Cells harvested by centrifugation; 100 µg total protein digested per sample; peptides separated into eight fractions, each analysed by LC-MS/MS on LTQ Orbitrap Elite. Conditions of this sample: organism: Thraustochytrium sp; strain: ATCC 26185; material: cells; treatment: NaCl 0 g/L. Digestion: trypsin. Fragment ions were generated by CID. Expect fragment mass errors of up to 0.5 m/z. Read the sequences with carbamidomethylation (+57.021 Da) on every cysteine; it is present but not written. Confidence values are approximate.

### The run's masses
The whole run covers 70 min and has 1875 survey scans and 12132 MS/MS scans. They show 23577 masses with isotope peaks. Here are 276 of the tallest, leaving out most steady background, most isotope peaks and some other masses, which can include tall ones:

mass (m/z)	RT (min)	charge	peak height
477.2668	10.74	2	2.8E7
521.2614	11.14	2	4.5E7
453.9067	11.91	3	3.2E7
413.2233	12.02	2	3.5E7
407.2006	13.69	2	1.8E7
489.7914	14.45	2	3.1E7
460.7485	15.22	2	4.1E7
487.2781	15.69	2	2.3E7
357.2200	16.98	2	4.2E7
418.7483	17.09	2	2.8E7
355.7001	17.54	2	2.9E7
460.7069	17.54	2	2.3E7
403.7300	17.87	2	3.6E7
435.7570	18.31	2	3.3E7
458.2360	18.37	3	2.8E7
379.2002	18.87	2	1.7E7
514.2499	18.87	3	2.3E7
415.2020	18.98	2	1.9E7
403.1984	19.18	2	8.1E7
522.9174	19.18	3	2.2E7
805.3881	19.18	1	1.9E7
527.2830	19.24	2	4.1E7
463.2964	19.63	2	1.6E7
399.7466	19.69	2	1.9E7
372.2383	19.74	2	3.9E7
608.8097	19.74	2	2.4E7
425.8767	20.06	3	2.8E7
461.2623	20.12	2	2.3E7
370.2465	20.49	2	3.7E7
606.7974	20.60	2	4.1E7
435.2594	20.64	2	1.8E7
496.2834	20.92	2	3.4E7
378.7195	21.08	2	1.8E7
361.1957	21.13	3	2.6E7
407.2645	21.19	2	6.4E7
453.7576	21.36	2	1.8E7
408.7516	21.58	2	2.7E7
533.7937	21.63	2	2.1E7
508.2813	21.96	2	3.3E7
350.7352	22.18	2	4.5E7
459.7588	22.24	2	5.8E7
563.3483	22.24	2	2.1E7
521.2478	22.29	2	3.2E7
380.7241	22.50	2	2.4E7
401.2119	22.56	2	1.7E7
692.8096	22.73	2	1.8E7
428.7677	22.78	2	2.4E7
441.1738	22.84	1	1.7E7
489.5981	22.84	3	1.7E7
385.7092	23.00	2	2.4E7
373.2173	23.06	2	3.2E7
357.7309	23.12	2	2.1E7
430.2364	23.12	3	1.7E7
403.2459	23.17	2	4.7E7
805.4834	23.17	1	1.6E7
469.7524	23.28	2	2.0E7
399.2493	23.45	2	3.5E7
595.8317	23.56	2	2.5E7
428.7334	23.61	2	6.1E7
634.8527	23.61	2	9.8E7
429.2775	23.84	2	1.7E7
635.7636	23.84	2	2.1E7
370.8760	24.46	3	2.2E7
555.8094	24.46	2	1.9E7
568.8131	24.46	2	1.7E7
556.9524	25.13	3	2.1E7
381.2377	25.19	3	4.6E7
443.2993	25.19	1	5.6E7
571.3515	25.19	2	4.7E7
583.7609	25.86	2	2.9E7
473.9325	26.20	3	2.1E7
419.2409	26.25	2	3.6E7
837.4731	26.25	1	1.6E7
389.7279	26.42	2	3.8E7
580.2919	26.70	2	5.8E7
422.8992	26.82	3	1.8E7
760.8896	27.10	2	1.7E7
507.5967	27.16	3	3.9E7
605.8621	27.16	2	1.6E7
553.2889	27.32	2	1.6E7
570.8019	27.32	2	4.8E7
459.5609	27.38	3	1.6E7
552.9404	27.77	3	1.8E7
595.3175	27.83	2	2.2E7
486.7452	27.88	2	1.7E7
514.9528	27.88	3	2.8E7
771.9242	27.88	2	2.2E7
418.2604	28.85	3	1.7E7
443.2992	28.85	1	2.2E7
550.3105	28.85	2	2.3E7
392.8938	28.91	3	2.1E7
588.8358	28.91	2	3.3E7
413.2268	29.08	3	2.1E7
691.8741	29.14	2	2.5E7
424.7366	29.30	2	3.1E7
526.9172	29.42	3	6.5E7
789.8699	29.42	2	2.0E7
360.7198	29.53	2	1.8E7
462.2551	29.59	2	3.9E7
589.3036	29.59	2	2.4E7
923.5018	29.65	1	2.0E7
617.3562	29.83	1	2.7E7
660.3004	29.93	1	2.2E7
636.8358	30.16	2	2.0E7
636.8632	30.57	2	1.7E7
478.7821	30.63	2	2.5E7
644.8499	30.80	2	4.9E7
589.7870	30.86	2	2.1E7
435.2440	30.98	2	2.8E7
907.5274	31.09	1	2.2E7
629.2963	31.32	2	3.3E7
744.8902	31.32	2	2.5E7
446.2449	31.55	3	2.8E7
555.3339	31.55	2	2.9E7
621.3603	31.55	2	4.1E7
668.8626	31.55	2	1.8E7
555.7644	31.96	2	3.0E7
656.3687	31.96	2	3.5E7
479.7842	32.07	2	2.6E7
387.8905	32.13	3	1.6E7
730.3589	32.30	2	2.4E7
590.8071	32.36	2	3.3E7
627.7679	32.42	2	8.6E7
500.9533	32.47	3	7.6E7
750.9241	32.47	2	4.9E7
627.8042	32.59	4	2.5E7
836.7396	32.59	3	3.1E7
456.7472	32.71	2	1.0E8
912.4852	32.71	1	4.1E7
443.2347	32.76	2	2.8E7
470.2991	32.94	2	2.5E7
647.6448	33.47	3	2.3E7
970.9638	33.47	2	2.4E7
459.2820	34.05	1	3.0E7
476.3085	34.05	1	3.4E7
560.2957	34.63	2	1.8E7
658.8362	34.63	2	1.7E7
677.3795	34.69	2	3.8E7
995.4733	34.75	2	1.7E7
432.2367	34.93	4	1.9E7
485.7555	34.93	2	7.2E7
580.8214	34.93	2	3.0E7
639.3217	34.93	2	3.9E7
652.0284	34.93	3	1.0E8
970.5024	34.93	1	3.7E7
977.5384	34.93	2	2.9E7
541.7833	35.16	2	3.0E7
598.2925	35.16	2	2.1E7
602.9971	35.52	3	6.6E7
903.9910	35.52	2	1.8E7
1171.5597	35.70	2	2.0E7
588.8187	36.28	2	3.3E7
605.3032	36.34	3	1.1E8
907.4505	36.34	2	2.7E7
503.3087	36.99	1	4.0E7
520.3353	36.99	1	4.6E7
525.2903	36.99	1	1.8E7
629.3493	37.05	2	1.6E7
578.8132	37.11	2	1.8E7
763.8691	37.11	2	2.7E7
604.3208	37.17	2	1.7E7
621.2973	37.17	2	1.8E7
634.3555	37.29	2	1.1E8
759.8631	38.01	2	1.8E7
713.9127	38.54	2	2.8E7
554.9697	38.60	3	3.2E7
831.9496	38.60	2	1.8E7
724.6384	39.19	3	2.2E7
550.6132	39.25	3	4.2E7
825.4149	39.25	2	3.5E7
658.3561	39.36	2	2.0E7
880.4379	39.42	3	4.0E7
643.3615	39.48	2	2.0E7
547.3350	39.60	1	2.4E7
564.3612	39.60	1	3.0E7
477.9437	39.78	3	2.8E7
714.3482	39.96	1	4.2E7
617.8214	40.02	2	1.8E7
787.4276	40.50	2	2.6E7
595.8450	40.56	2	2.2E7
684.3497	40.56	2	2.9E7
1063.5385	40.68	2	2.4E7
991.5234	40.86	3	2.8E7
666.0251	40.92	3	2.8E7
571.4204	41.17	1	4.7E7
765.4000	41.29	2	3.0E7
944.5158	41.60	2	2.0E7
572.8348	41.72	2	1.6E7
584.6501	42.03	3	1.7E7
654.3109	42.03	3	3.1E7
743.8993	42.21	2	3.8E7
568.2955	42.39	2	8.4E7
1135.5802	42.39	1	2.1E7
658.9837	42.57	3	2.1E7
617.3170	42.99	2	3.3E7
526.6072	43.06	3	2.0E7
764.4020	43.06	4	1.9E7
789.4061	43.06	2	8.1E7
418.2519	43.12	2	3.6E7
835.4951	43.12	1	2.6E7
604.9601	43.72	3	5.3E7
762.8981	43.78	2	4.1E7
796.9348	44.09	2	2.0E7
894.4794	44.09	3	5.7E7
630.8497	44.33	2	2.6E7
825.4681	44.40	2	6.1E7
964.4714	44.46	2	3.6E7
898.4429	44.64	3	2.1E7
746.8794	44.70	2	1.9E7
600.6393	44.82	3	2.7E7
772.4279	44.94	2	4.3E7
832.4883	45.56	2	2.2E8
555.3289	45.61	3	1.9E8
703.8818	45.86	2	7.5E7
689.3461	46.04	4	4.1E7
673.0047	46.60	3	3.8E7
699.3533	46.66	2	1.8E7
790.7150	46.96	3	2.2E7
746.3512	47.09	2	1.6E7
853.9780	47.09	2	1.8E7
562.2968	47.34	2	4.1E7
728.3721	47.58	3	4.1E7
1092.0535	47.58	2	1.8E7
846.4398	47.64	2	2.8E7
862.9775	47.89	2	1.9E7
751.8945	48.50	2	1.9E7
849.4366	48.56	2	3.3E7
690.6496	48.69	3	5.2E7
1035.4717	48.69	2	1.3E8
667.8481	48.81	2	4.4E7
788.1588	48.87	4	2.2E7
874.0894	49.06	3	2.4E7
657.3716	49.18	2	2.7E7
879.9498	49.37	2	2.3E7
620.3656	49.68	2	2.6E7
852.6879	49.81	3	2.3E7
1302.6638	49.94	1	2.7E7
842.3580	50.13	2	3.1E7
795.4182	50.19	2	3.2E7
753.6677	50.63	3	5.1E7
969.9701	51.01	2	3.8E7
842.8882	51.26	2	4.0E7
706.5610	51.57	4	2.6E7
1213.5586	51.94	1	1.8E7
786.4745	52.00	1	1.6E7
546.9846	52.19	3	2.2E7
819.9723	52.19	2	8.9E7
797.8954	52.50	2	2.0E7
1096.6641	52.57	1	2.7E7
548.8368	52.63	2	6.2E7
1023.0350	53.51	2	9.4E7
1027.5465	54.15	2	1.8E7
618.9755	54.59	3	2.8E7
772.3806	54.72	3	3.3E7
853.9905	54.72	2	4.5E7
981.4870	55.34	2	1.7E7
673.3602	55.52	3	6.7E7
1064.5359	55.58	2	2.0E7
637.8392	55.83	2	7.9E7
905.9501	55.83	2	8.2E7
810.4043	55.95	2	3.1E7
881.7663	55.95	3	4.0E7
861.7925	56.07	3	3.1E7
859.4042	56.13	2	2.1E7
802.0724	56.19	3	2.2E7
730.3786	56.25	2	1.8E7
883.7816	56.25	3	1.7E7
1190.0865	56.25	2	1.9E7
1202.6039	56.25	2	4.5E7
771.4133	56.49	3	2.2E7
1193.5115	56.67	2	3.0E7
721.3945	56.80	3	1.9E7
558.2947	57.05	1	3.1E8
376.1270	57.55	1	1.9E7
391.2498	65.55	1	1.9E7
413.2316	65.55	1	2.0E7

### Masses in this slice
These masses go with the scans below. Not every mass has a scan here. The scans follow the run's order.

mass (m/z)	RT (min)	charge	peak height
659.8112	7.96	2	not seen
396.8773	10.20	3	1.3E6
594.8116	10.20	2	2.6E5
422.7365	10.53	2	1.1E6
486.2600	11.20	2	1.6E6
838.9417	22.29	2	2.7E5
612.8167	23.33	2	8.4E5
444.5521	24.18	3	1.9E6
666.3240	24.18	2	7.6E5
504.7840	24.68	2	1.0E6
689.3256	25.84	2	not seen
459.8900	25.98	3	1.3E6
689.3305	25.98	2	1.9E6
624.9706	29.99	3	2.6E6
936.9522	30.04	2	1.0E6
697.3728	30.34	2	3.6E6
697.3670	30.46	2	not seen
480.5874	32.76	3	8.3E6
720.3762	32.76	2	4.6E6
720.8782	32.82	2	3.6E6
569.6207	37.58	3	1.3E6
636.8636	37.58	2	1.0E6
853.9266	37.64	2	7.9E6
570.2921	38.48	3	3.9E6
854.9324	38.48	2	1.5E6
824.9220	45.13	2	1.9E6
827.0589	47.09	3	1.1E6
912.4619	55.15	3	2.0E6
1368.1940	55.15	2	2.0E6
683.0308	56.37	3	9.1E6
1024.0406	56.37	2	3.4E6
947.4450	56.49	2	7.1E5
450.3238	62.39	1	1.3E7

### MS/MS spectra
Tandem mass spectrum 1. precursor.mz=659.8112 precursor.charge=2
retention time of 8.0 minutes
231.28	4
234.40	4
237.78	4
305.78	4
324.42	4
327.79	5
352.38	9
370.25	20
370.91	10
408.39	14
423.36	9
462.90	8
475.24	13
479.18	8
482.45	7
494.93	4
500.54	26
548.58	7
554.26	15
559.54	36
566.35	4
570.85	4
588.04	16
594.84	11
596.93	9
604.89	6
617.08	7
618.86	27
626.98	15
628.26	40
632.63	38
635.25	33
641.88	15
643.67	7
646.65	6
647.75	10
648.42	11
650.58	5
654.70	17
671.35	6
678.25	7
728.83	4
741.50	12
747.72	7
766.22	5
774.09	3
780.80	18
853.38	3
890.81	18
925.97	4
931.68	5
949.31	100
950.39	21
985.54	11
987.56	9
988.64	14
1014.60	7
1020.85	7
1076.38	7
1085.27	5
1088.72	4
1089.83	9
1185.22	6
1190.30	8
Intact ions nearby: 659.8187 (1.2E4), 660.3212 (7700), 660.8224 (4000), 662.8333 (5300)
Fragment matches: -
Candidate peptides: unassigned

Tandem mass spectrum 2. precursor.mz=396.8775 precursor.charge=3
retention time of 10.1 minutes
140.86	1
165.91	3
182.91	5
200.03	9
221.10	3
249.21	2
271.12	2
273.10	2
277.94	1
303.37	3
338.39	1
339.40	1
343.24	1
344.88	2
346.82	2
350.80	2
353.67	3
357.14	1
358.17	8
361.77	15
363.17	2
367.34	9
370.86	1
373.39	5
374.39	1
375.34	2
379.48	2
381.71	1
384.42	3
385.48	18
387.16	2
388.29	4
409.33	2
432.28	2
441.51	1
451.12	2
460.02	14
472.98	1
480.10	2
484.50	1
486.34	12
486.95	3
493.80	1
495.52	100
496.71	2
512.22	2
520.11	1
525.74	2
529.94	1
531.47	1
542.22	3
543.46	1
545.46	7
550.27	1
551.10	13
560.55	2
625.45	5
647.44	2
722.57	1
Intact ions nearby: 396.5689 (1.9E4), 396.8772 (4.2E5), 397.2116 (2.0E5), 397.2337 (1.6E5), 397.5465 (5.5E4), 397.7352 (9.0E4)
Fragment matches:
| m/z | ion |
|---|---|
| 647.44 | y5 |
| 460.02 | y8++ +TAV |
| 495.52 | y9++ +A |
| 200.03 | b2 +AQ |
| 271.12 | b3 +A |
| 542.22 | b6 +TAV |
| 486.34 | y9-H2O++ |
| 367.34 | y10-H2O+++ |
Candidate peptides:
1. AQATAVYHTAR | confident

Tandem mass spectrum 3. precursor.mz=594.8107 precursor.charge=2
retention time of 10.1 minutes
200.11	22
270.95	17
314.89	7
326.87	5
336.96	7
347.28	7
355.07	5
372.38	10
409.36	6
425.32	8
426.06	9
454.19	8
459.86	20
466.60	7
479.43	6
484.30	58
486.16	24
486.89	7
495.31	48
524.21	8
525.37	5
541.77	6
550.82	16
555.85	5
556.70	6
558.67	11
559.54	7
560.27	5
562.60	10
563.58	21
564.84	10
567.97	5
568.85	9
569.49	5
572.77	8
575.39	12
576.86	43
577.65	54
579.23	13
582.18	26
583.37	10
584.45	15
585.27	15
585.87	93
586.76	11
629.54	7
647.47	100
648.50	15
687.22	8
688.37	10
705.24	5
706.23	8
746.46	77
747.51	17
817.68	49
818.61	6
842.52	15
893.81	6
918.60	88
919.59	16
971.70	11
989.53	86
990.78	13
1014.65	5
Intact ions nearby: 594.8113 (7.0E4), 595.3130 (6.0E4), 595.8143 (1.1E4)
The same neutral mass as scan 2, at another charge and at about the same time. The peaks in common include that scan's b2, b3, y5, y8++ and y9++.
Fragment matches:
| m/z | ion |
|---|---|
| 347.28 | y3 +TAR |
| 484.30 | y4 +H |
| 647.47 | y5 +Y |
| 746.46 | y6 +V |
| 817.68 | y7 +A |
| 409.36 | y7++ |
| 918.60 | y8 +T |
| 459.86 | y8++ |
| 989.53 | y9 +A |
| 495.31 | y9++ |
| 200.11 | b2 +AQ |
| 270.95 | b3 +A |
| 372.38 | b4 +T |
| 705.24 | b7 +AVY |
| 842.52 | b8 +H |
| 1014.65 | b10 +TA |
| 355.07 | b4-NH3 |
| 425.32 | b5-H2O |
| 524.21 | b6-H2O |
| 688.37 | b7-NH3 |
| 585.87 | precursor-H2O++ |
| 648.50 | y5 iso1 |
| 747.51 | y6 iso1 |
| 818.61 | y7 iso1 |
| 919.59 | y8 iso1 |
Candidate peptides:
1. AQATAVYHTAR | confident

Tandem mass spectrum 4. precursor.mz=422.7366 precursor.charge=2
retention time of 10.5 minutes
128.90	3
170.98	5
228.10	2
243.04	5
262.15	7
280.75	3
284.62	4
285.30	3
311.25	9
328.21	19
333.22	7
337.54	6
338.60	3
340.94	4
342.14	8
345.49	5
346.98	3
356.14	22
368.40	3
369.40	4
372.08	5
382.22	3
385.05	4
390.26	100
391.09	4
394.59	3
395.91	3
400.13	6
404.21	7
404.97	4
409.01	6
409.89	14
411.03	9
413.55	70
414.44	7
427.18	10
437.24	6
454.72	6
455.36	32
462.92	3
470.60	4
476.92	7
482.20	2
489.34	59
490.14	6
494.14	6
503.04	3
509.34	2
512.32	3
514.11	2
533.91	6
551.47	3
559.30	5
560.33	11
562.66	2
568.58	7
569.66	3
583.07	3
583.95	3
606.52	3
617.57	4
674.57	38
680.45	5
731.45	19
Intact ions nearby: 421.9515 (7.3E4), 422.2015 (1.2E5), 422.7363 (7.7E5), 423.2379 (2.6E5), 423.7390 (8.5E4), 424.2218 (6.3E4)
Fragment matches:
| m/z | ion |
|---|---|
| 262.15 | y2 +SR |
| 333.22 | y3 +A |
| 390.26 | y4 +G |
| 489.34 | y5 +V |
| 560.33 | y6 +A |
| 674.57 | y8 +GG |
| 731.45 | y9 +G |
| 228.10 | b3 +LGG |
| 356.14 | b5 +GA |
| 455.36 | b6 +V |
| 512.32 | b7 +G |
| 437.24 | b6-H2O |
| 328.21 | a5 |
| 413.55 | precursor-H2O++ |
| 391.09 | y4 iso1 |
Candidate peptides:
1. LGGGAVGASR | confident

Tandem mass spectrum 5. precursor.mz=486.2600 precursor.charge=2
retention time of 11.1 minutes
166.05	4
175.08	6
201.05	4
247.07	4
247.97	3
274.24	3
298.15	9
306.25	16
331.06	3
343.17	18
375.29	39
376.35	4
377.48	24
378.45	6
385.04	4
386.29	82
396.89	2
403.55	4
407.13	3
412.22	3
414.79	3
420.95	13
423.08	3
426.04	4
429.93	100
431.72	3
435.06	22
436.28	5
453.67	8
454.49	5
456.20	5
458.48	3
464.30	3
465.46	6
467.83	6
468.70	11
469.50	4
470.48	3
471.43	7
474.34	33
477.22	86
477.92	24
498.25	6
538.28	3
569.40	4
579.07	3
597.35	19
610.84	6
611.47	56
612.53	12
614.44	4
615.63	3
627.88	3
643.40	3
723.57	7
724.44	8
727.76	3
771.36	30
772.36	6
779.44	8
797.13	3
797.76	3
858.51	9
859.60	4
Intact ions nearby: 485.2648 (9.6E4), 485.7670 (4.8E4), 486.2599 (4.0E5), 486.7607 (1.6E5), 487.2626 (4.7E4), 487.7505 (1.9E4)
Fragment matches:
| m/z | ion |
|---|---|
| 175.08 | y1 +R |
| 274.24 | y2 +V |
| 375.29 | y3 +T |
| 474.34 | y4 +V |
| 611.47 | y5 +H |
| 306.25 | y5++ |
| 771.36 | y6 +C |
| 386.29 | y6++ |
| 858.51 | y7 +S |
| 429.93 | y7++ |
| 498.25 | b4 |
| 597.35 | b5 +V |
| 377.48 | y6-H2O++ |
| 420.95 | y7-H2O++ |
| 343.17 | b3-H2O |
| 779.44 | b7-H2O |
| 477.22 | precursor-H2O++ |
| 376.35 | y3 iso1 |
| 612.53 | y5 iso1 |
| 772.36 | y6 iso1 |
| 859.60 | y7 iso1 |
Candidate peptides:
1. ISCHVTVR | confident

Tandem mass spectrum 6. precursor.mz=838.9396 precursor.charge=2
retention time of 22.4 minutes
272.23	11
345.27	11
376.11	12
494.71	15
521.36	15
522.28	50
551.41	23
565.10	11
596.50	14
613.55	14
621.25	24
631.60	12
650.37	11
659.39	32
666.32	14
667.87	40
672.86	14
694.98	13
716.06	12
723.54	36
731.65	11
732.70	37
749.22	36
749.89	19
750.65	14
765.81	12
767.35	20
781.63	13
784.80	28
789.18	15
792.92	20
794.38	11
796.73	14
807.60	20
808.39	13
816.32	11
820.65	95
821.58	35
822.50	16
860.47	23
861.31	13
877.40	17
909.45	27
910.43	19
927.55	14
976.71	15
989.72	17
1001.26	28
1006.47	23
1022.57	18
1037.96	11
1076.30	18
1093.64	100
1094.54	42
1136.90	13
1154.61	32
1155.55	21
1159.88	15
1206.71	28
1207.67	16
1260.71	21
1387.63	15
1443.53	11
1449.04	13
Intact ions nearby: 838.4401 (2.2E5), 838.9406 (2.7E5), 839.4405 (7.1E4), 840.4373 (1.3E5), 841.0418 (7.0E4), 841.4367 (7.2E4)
Fragment matches:
| m/z | ion |
|---|---|
| 522.28 | y4 |
| 621.25 | y5 +V |
| 749.22 | y6 +K |
| 877.40 | y7 +Q |
| 1006.47 | y8 +E |
| 1093.64 | y9 +S |
| 1206.71 | y10 +L |
| 667.87 | y11++ +Q |
| 732.70 | y12++ +E |
| 789.18 | y13++ +L |
| 927.55 | b8 |
| 1154.61 | b10 +KV |
| 860.47 | y7-NH3 |
| 723.54 | y12-H2O++ |
| 909.45 | b8-H2O |
| 861.31 | y7-NH3 iso1 |
| 1094.54 | y9 iso1 |
| 1155.55 | b10 iso1 |
| 1207.67 | y10 iso1 |
Candidate peptides:
1. VLEQLSEQKVCQSK at M+1 | confident

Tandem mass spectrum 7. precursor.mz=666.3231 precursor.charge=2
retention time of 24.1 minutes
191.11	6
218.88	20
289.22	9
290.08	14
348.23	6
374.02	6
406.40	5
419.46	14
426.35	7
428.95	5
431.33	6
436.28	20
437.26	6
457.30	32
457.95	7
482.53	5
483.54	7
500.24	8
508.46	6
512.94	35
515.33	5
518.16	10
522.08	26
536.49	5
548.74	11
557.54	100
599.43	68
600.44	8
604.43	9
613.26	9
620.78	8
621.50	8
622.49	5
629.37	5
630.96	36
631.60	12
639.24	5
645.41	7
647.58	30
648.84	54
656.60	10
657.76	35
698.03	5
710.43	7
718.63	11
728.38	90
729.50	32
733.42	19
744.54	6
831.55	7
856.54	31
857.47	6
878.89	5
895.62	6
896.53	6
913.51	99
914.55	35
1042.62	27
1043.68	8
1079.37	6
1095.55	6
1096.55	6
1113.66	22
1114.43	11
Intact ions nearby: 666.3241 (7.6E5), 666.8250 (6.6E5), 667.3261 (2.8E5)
Fragment matches:
| m/z | ion |
|---|---|
| 289.22 | y2 +NR |
| 436.28 | y3 +F |
| 599.43 | y4 +Y |
| 728.38 | y5 +E |
| 856.54 | y6 +K |
| 428.95 | y6++ |
| 913.51 | y7 +G |
| 457.30 | y7++ |
| 1042.62 | y8 +E |
| 522.08 | y8++ |
| 1113.66 | y9 +A |
| 557.54 | y9++ |
| 630.96 | y10++ +F |
| 290.08 | b3 +AFA |
| 604.43 | b6 +EGK |
| 733.42 | b7 +E |
| 710.43 | y5-H2O |
| 895.62 | y7-H2O |
| 1095.55 | y9-H2O |
| 191.11 | a2 |
| 419.46 | b4 or y3-NH3 |
| 657.76 | precursor-H2O++ |
| 437.26 | y3 iso1 |
| 600.44 | y4 iso1 |
| 729.50 | y5 iso1 |
| 857.47 | y6 iso1 |
| 914.55 | y7 iso1 |
Candidate peptides:
1. AFAEGKEYFNR | confident

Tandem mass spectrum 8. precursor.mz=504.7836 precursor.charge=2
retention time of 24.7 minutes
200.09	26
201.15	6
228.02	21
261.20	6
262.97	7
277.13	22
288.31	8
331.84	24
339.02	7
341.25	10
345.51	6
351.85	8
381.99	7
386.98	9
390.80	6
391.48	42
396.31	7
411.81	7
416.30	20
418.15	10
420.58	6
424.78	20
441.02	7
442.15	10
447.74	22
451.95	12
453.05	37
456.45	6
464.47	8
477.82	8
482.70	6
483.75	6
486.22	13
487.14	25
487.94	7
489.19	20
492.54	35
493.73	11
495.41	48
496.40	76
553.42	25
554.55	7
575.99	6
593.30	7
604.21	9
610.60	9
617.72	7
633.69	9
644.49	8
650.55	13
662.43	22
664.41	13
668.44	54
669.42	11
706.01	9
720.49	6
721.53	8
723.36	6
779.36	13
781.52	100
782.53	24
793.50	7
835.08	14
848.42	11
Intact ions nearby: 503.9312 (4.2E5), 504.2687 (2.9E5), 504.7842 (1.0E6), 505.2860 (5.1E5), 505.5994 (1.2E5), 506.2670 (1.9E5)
Fragment matches:
| m/z | ion |
|---|---|
| 288.31 | y2 +LR |
| 416.30 | y4 +AG |
| 553.42 | y5 +H |
| 668.44 | y6 +D |
| 781.52 | y7 +L |
| 391.48 | y7++ |
| 341.25 | b3 +NIL |
| 456.45 | b4 +D |
| 593.30 | b5 +H |
| 664.41 | b6 +A |
| 721.53 | b7 +G |
| 495.41 | precursor-H2O++ |
| 554.55 | y5 iso1 |
| 669.42 | y6 iso1 |
| 782.53 | y7 iso1 |
Candidate peptides:
1. NILDHAGLR | confident

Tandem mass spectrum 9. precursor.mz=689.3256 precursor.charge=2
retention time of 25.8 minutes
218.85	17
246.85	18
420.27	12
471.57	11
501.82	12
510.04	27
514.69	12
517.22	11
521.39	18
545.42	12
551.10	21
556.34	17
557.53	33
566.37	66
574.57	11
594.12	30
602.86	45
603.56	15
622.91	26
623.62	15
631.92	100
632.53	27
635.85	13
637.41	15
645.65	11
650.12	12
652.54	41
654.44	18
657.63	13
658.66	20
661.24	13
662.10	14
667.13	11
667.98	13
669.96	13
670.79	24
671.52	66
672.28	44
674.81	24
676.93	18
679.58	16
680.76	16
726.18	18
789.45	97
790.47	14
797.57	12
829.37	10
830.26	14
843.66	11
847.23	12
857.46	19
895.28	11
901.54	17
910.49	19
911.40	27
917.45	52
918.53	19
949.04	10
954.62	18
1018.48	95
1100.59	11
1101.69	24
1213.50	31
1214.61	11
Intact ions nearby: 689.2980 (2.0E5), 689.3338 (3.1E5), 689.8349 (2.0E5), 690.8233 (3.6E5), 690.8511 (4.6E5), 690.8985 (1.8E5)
Fragment matches:
| m/z | ion |
|---|---|
| 420.27 | y4 |
| 521.39 | y5 +T |
| 652.54 | y6 +M |
| 789.45 | y7 +H |
| 917.45 | y8 +Q |
| 1018.48 | y9 +T |
| 510.04 | y9++ |
| 566.37 | y10++ +L |
| 631.92 | y11++ +M |
| 857.46 | b7 |
| 557.53 | y10-H2O++ |
| 790.47 | y7 iso1 |
| 918.53 | y8 iso1 |
Candidate peptides:
1. DMLTQHMTSSVK | fairly confident

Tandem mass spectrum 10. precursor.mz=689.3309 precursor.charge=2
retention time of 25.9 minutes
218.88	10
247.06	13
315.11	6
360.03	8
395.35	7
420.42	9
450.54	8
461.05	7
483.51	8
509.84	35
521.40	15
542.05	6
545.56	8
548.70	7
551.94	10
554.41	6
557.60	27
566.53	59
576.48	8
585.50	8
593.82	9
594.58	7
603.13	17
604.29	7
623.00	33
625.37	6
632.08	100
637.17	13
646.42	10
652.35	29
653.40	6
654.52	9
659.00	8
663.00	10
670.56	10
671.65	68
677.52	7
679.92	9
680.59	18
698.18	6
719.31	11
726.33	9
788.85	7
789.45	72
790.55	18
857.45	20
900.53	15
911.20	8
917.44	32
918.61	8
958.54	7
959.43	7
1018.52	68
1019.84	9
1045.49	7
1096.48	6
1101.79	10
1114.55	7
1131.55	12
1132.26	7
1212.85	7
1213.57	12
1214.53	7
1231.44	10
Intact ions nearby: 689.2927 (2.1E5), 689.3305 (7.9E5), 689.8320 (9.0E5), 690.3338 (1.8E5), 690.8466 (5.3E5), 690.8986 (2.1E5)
The same precursor as scan 9 and at about the same time. The peaks in common include that scan's y5, y6, y7, y8, y9, y9++, y10++ and y11++.
Fragment matches:
| m/z | ion |
|---|---|
| 521.40 | y5 |
| 652.35 | y6 +M |
| 789.45 | y7 +H |
| 395.35 | y7++ |
| 917.44 | y8 +Q |
| 1018.52 | y9 +T |
| 509.84 | y9++ |
| 1131.55 | y10 +L |
| 566.53 | y10++ |
| 632.08 | y11++ +M |
| 247.06 | b2 +DM |
| 360.03 | b3 +L |
| 726.33 | b6 +TQH |
| 857.45 | b7 +M |
| 958.54 | b8 +T |
| 1045.49 | b9 +S |
| 1231.44 | b11 +SV |
| 900.53 | y8-NH3 |
| 623.00 | y11-H2O++ |
| 1213.57 | b11-H2O |
| 420.42 | y4 or b7-H2O++ |
| 680.59 | precursor-H2O++ |
| 653.40 | y6 iso1 |
| 790.55 | y7 iso1 |
| 918.61 | y8 iso1 |
Candidate peptides:
1. DMLTQHMTSSVK | confident

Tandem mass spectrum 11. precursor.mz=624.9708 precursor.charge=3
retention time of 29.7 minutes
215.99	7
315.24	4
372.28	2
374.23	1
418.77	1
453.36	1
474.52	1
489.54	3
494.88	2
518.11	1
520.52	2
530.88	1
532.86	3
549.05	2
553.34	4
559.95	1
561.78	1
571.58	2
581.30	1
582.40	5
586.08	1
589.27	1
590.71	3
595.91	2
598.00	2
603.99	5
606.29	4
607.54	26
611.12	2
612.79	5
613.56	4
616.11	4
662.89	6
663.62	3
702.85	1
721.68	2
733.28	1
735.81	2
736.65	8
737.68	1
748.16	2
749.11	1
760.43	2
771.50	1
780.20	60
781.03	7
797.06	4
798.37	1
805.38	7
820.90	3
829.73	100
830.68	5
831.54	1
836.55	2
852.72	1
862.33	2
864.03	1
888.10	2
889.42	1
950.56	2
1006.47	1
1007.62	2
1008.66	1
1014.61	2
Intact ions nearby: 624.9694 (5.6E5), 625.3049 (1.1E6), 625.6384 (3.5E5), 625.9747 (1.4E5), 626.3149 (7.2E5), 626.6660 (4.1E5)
Fragment matches:
| m/z | ion |
|---|---|
| 950.56 | y8 |
| 662.89 | y11++ +NPY |
| 736.65 | y12++ +M(ox) |
| 780.20 | y13++ +S |
| 829.73 | y14++ +V |
| 215.99 | b2 +SQ |
| 315.24 | b3 +V |
Candidate peptides:
1. SQVSM(ox)NPYNTVFDAKR | confident

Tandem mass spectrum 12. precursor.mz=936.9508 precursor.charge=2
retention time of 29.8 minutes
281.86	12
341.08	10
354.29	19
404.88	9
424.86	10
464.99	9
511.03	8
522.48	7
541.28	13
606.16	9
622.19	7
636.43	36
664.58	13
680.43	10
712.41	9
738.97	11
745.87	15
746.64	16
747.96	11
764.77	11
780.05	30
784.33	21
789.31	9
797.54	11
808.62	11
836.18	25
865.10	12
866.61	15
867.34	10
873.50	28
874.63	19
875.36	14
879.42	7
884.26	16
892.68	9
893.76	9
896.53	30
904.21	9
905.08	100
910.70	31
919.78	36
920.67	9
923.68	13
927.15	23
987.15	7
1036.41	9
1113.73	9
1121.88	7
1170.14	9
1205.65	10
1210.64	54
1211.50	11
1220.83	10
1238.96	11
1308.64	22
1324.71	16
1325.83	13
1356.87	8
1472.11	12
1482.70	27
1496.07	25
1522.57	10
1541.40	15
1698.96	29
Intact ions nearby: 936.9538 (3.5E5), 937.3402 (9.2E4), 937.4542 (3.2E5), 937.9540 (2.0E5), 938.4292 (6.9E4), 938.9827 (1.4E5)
Fragment matches:
| m/z | ion |
|---|---|
| 636.43 | y5 |
| 1113.73 | y9 |
| 1210.64 | y10 +P |
| 1324.71 | y11 +N |
| 780.05 | y13++ +SM(ox) |
| 1698.96 | b15 |
| 1482.70 | b13-NH3 |
| 1211.50 | y10 iso1 |
| 1325.83 | y11 iso1 |
Candidate peptides:
1. SQVSM(ox)NPYNTVFDAKR | confident

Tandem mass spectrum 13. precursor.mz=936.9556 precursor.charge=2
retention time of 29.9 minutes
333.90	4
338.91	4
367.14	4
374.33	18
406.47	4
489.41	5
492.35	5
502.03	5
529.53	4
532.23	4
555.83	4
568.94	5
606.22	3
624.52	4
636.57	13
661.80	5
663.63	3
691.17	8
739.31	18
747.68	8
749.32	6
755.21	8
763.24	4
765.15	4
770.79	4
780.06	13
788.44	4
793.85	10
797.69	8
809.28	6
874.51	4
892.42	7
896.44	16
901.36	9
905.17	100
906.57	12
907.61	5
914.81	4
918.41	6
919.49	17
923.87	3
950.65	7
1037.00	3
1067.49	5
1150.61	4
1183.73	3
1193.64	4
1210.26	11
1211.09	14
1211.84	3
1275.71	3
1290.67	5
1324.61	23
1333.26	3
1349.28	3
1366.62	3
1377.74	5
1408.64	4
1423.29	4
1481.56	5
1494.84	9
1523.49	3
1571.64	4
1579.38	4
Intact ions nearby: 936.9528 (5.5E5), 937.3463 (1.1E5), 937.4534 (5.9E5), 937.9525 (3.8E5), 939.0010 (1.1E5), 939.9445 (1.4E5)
The same precursor as scan 12 and at about the same time. The peaks in common include that scan's y5, y11 and y13++.
Fragment matches:
| m/z | ion |
|---|---|
| 374.33 | y3 +AKR |
| 489.41 | y4 +D |
| 636.57 | y5 +F |
| 950.65 | y8 +NTV |
| 1324.61 | y11 +NPY |
| 780.06 | y13++ +SM(ox) |
| 1193.64 | y10-NH3 |
| 532.23 | b5-NH3 |
| 906.57 | b8-NH3 |
| 1366.62 | b12-H2O |
| 907.61 | b8-NH3 iso1 |
Candidate peptides:
1. SQVSM(ox)NPYNTVFDAKR | confident

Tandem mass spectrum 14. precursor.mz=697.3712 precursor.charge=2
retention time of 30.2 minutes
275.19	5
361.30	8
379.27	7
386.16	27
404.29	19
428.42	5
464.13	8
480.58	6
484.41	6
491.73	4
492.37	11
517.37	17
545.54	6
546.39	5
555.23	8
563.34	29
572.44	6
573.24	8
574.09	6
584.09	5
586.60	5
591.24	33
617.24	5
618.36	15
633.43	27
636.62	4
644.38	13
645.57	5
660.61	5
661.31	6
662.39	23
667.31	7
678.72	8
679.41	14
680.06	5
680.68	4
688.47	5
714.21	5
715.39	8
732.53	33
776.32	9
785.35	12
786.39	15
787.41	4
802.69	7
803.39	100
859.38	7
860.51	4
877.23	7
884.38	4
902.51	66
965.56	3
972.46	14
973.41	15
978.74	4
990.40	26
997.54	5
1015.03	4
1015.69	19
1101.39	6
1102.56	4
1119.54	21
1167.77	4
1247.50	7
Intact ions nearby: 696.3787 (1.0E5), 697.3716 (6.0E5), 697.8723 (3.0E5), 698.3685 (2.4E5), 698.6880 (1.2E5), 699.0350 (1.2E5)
Fragment matches:
| m/z | ion |
|---|---|
| 275.19 | y2 +QK |
| 404.29 | y3 +E |
| 517.37 | y4 +L |
| 618.36 | y5 +T |
| 732.53 | y6 +N |
| 803.39 | y7 +A |
| 902.51 | y8 +V |
| 1015.69 | y9 +L |
| 572.44 | y10++ +Q |
| 379.27 | b3 +YSQ |
| 492.37 | b4 +L |
| 591.24 | b5 +V |
| 662.39 | b6 +A |
| 776.32 | b7 +N |
| 990.40 | b9 +TL |
| 1119.54 | b10 +E |
| 1247.50 | b11 +Q |
| 386.16 | y3-H2O |
| 715.39 | y6-NH3 |
| 785.35 | y7-H2O |
| 786.39 | y7-NH3 |
| 884.38 | y8-H2O |
| 997.54 | y9-H2O |
| 361.30 | b3-H2O |
| 573.24 | b5-H2O |
| 644.38 | b6-H2O |
| 859.38 | b8-H2O |
| 972.46 | b9-H2O |
| 973.41 | b9-NH3 |
| 464.13 | a4 |
| 563.34 | a5 |
| 688.47 | precursor-H2O++ |
| 645.57 | b6-H2O iso1 |
| 787.41 | y7-NH3 iso1 |
Candidate peptides:
1. YSQLVANTLEQK | confident

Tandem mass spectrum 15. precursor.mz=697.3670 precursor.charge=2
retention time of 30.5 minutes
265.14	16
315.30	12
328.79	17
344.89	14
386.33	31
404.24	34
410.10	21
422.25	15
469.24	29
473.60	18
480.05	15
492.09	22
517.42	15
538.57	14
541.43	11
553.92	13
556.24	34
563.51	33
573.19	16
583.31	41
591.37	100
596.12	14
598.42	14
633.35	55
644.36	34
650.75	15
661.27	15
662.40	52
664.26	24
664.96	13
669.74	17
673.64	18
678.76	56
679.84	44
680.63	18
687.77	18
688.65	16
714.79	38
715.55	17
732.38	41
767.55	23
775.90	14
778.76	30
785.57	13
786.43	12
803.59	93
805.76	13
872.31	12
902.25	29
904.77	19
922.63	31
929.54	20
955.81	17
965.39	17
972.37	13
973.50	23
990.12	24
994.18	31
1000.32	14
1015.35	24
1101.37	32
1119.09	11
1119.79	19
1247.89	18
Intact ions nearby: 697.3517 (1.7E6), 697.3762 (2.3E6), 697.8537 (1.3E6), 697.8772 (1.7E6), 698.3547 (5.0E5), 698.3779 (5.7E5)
Same precursor as scan 14 and at about the same time. Shared peaks include that scan's b5, b6, y3, y4, y6, y7, y8 and y9.
Fragment matches:
| m/z | ion |
|---|---|
| 404.24 | y3 +EQK |
| 517.42 | y4 +L |
| 732.38 | y6 +NT |
| 803.59 | y7 +A |
| 902.25 | y8 +V |
| 1015.35 | y9 +L |
| 492.09 | b4 |
| 591.37 | b5 +V |
| 662.40 | b6 +A |
| 573.19 | b5-H2O |
| 644.36 | b6-H2O |
| 973.50 | b9-NH3 |
Candidate peptides:
1. YSQLVANTLEQK | confident

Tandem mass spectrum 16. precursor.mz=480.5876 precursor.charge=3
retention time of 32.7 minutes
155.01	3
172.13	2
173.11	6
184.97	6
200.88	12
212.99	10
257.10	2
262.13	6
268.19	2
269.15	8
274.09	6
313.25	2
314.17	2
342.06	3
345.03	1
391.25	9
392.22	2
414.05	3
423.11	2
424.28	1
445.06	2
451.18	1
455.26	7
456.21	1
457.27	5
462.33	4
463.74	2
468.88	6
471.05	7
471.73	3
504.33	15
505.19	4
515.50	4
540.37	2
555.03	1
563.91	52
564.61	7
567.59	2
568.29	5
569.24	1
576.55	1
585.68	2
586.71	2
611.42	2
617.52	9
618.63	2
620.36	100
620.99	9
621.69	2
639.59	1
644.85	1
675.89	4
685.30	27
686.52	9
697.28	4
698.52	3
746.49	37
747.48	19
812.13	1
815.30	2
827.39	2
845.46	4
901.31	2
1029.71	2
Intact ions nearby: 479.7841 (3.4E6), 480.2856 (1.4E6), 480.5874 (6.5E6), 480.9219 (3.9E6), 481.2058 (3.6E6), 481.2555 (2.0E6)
Fragment matches:
| m/z | ion |
|---|---|
| 462.33 | y4 |
| 901.31 | y7 +FEY |
| 1029.71 | y8 +K |
| 515.50 | y8++ |
| 563.91 | y9++ +P |
| 620.36 | y10++ +L |
| 685.30 | y11++ +E |
| 200.88 | b2 +AE |
| 173.11 | a2 |
Candidate peptides:
1. AELPKFEYEVSK | fairly confident

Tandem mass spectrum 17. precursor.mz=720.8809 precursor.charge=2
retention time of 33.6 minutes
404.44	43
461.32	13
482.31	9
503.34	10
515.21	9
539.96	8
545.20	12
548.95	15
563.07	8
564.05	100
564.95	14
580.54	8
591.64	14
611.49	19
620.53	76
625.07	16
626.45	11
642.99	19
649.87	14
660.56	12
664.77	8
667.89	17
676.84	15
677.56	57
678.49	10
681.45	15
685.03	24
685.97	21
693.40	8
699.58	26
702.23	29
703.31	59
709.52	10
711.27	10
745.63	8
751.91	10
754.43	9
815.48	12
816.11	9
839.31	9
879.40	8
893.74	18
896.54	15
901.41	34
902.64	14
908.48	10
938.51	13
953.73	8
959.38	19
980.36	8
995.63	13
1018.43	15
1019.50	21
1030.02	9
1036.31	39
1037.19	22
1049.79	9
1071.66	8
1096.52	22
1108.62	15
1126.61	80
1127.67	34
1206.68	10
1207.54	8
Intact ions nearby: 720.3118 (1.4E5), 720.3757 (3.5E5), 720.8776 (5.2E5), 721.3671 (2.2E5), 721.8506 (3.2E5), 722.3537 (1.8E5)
Fragment matches:
| m/z | ion |
|---|---|
| 625.07 | y5 |
| 754.43 | y6 +E |
| 901.41 | y7 +F |
| 515.21 | y8++ +K |
| 1126.61 | y9 +P |
| 564.05 | y9++ |
| 620.53 | y10++ +L |
| 685.03 | y11++ +E |
| 815.48 | b7 |
| 1206.68 | b10 +YEV |
| 711.27 | precursor-H2O++ |
| 1127.67 | y9 iso1 |
| 1207.54 | b10 iso1 |
Candidate peptides:
1. AELPKFEYEVSK at M+1 | confident

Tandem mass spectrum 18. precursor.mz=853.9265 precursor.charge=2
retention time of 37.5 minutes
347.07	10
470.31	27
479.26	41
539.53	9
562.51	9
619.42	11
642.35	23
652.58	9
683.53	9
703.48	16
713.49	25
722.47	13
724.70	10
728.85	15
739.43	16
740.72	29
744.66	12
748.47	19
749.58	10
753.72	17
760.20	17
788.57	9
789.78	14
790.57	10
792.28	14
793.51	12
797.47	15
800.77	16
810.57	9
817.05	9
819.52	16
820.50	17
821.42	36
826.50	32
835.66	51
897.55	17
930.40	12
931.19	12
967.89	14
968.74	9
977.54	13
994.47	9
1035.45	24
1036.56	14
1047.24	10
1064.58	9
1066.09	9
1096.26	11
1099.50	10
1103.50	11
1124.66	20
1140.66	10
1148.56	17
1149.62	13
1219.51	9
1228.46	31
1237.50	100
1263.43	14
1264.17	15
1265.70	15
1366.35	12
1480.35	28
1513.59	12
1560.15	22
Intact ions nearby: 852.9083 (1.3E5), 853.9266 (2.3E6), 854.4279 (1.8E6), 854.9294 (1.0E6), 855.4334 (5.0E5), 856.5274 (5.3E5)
Fragment matches:
| m/z | ion |
|---|---|
| 479.26 | y4 |
| 642.35 | y5 +Y |
| 713.49 | y6 +A |
| 826.50 | y7 +L |
| 897.55 | y8 +A |
| 1140.66 | y11 +TAA |
| 1237.50 | y12 +P |
| 619.42 | y12++ |
| 797.47 | y15++ +INE |
| 470.31 | b4 |
| 739.43 | b7 +PTA |
| 810.57 | b8 +A |
| 994.47 | b10 +AL |
| 1228.46 | b12 +AY |
| 722.47 | b7-NH3 |
| 977.54 | b10-NH3 |
Candidate peptides:
1. IINEPTAAALAYGCDK | confident

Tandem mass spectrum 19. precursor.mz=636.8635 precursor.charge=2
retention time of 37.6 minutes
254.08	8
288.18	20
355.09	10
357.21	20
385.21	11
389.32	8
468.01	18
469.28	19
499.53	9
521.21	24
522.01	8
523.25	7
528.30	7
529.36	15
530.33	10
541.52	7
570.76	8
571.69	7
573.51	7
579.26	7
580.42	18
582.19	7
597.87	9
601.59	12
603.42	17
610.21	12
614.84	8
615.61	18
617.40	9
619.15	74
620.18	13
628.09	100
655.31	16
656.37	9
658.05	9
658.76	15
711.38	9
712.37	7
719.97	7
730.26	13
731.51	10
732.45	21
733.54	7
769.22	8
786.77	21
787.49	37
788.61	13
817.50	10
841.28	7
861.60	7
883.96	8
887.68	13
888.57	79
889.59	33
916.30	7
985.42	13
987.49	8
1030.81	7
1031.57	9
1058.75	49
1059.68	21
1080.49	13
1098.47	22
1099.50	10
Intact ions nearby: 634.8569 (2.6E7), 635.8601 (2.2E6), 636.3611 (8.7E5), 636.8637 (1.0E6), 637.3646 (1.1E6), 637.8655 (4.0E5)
Fragment matches:
| m/z | ion |
|---|---|
| 288.18 | y2 +LR |
| 529.36 | y4 +QL |
| 787.49 | y6 +EE |
| 888.57 | y7 +T |
| 1058.75 | y9 +GL |
| 580.42 | y10++ +T |
| 385.21 | b4 |
| 985.42 | b9 |
| 254.08 | b3-H2O |
| 357.21 | a4 |
| 628.09 | precursor-H2O++ |
| 788.61 | y6 iso1 |
| 889.59 | y7 iso1 |
| 1059.68 | y9 iso1 |
Candidate peptides:
1. ITGLTEEQLLR | confident

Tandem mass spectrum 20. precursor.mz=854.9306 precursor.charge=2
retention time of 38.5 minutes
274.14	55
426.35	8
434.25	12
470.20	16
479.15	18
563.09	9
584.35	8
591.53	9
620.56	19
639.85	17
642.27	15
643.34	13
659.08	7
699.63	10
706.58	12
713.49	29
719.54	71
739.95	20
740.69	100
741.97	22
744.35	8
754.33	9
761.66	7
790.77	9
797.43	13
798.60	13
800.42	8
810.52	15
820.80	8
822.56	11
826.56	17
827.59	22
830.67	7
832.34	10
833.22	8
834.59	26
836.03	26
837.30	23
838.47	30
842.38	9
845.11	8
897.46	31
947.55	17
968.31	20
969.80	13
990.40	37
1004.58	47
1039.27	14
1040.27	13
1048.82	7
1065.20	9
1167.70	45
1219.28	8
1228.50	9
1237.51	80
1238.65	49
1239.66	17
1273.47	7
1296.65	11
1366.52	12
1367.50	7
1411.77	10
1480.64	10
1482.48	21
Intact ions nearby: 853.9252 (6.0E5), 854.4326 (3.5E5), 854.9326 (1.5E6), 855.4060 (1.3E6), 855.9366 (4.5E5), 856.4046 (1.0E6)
Fragment matches:
| m/z | ion |
|---|---|
| 479.15 | y4 |
| 642.27 | y5 +Y |
| 713.49 | y6 +A |
| 826.56 | y7 +L |
| 897.46 | y8 +A |
| 968.31 | y9 +A |
| 1039.27 | y10 +A |
| 1237.51 | y12 +PT |
| 1366.52 | y13 +E |
| 1480.64 | y14 +N |
| 740.69 | y14++ |
| 797.43 | y15++ +I |
| 470.20 | b4 |
| 810.52 | b8 |
| 1228.50 | b12 |
| 1048.82 | b11-NH3 |
| 845.11 | precursor-H2O++ |
| 1238.65 | y12 iso1 |
| 1367.50 | y13 iso1 |
Candidate peptides:
1. IINEPTAAALAYGCDK at M+2 | confident

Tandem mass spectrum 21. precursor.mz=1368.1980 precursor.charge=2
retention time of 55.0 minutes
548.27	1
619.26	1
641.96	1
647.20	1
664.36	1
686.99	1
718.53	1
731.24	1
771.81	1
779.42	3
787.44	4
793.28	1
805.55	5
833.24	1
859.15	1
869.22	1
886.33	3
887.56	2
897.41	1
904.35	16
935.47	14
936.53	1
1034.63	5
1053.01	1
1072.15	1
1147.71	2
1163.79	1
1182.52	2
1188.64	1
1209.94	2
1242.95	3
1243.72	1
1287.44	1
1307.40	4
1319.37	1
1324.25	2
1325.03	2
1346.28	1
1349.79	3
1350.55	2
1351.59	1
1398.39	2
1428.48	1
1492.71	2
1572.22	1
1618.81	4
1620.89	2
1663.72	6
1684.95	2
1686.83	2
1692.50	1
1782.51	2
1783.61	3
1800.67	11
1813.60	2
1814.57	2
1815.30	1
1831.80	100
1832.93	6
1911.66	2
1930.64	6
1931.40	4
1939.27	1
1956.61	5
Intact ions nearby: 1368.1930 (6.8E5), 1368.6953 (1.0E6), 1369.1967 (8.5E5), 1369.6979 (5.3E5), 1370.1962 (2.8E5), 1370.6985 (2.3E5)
Fragment matches:
| m/z | ion |
|---|---|
| 779.42 | y6 |
| 935.47 | y8 +GV |
| 1034.63 | y9 +V |
| 1307.40 | y11 +CL |
| 1492.71 | y13 +NA |
| 1663.72 | y15 +GN |
| 1831.80 | y17 +PA |
| 904.35 | b8 |
| 1800.67 | b17 |
| 787.44 | b7-H2O |
| 886.33 | b8-H2O |
| 1783.61 | b17-NH3 |
| 936.53 | y8 iso1 |
| 1832.93 | y17 iso1 |
Candidate peptides:
1. YVEQVADVPAGNNACLVGVDQYLLK | fairly confident

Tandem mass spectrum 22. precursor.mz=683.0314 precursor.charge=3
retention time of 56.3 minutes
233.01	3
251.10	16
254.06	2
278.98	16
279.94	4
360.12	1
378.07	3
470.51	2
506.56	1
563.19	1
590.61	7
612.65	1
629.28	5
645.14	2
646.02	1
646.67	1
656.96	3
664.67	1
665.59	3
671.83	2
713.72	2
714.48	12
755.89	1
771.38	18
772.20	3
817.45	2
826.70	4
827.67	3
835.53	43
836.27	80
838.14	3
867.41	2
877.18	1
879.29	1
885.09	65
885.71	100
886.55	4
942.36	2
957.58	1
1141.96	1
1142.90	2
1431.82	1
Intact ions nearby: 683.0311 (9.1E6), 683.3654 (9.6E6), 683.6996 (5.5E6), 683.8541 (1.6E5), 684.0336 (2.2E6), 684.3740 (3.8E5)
Fragment matches:
| m/z | ion |
|---|---|
| 629.28 | y11++ |
| 713.72 | y13++ +AV |
| 771.38 | y14++ +N |
| 835.53 | y15++ +E |
| 885.09 | y16++ +V |
| 590.61 | y16+++ |
| 278.98 | b2 +DY |
| 378.07 | b3 +V |
| 251.10 | a2 |
Candidate peptides:
1. DYVENAVDILSDTIVRPK | fairly confident

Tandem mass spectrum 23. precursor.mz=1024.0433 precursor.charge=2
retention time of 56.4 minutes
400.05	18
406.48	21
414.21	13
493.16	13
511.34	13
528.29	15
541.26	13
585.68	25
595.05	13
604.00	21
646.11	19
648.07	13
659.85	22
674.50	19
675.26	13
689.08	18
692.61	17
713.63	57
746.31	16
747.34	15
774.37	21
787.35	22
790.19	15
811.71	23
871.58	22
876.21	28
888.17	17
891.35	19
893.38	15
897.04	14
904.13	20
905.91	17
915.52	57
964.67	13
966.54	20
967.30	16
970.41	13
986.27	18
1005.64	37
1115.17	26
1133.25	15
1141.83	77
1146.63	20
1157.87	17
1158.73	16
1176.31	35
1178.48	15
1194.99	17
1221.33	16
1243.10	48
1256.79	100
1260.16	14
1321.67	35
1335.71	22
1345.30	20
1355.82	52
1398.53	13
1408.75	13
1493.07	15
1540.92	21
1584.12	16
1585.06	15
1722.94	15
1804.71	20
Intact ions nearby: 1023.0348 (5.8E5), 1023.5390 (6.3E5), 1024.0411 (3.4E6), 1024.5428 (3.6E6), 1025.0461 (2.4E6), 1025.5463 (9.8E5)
Fragment matches:
| m/z | ion |
|---|---|
| 713.63 | y6 |
| 915.52 | y8 +SD |
| 1141.83 | y10 +IL |
| 1256.79 | y11 +D |
| 1355.82 | y12 +V |
| 1540.92 | y14 +NA |
| 966.54 | y17++ +YVE |
| 876.21 | y16-H2O++ |
| 774.37 | b7-NH3 |
Candidate peptides:
1. DYVENAVDILSDTIVRPK | fairly confident

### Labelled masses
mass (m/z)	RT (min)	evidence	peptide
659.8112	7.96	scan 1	not assigned
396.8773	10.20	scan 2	AQATAVYHTAR
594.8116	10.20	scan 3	AQATAVYHTAR
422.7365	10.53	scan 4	LGGGAVGASR
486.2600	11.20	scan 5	ISCHVTVR
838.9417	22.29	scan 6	VLEQLSEQKVCQSK at M+1
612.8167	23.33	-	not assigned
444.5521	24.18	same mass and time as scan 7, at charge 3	AFAEGKEYFNR
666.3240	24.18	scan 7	AFAEGKEYFNR
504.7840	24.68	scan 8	NILDHAGLR
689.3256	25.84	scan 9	DMLTQHMTSSVK
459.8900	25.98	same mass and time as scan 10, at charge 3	DMLTQHMTSSVK
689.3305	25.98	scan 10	DMLTQHMTSSVK
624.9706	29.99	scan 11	SQVSM(ox)NPYNTVFDAKR
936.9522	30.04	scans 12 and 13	SQVSM(ox)NPYNTVFDAKR
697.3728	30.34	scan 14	YSQLVANTLEQK
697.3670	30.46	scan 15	YSQLVANTLEQK
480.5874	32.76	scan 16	AELPKFEYEVSK
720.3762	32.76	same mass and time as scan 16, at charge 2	AELPKFEYEVSK
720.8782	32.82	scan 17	AELPKFEYEVSK at M+1
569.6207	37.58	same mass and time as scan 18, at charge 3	IINEPTAAALAYGCDK
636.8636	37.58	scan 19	ITGLTEEQLLR
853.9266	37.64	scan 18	IINEPTAAALAYGCDK
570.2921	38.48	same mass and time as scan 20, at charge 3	IINEPTAAALAYGCDK at M+2
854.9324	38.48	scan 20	IINEPTAAALAYGCDK at M+2
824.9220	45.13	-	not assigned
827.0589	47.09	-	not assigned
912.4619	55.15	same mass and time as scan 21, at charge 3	YVEQVADVPAGNNACLVGVDQYLLK
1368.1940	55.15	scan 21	YVEQVADVPAGNNACLVGVDQYLLK
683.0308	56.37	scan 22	DYVENAVDILSDTIVRPK
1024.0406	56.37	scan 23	DYVENAVDILSDTIVRPK
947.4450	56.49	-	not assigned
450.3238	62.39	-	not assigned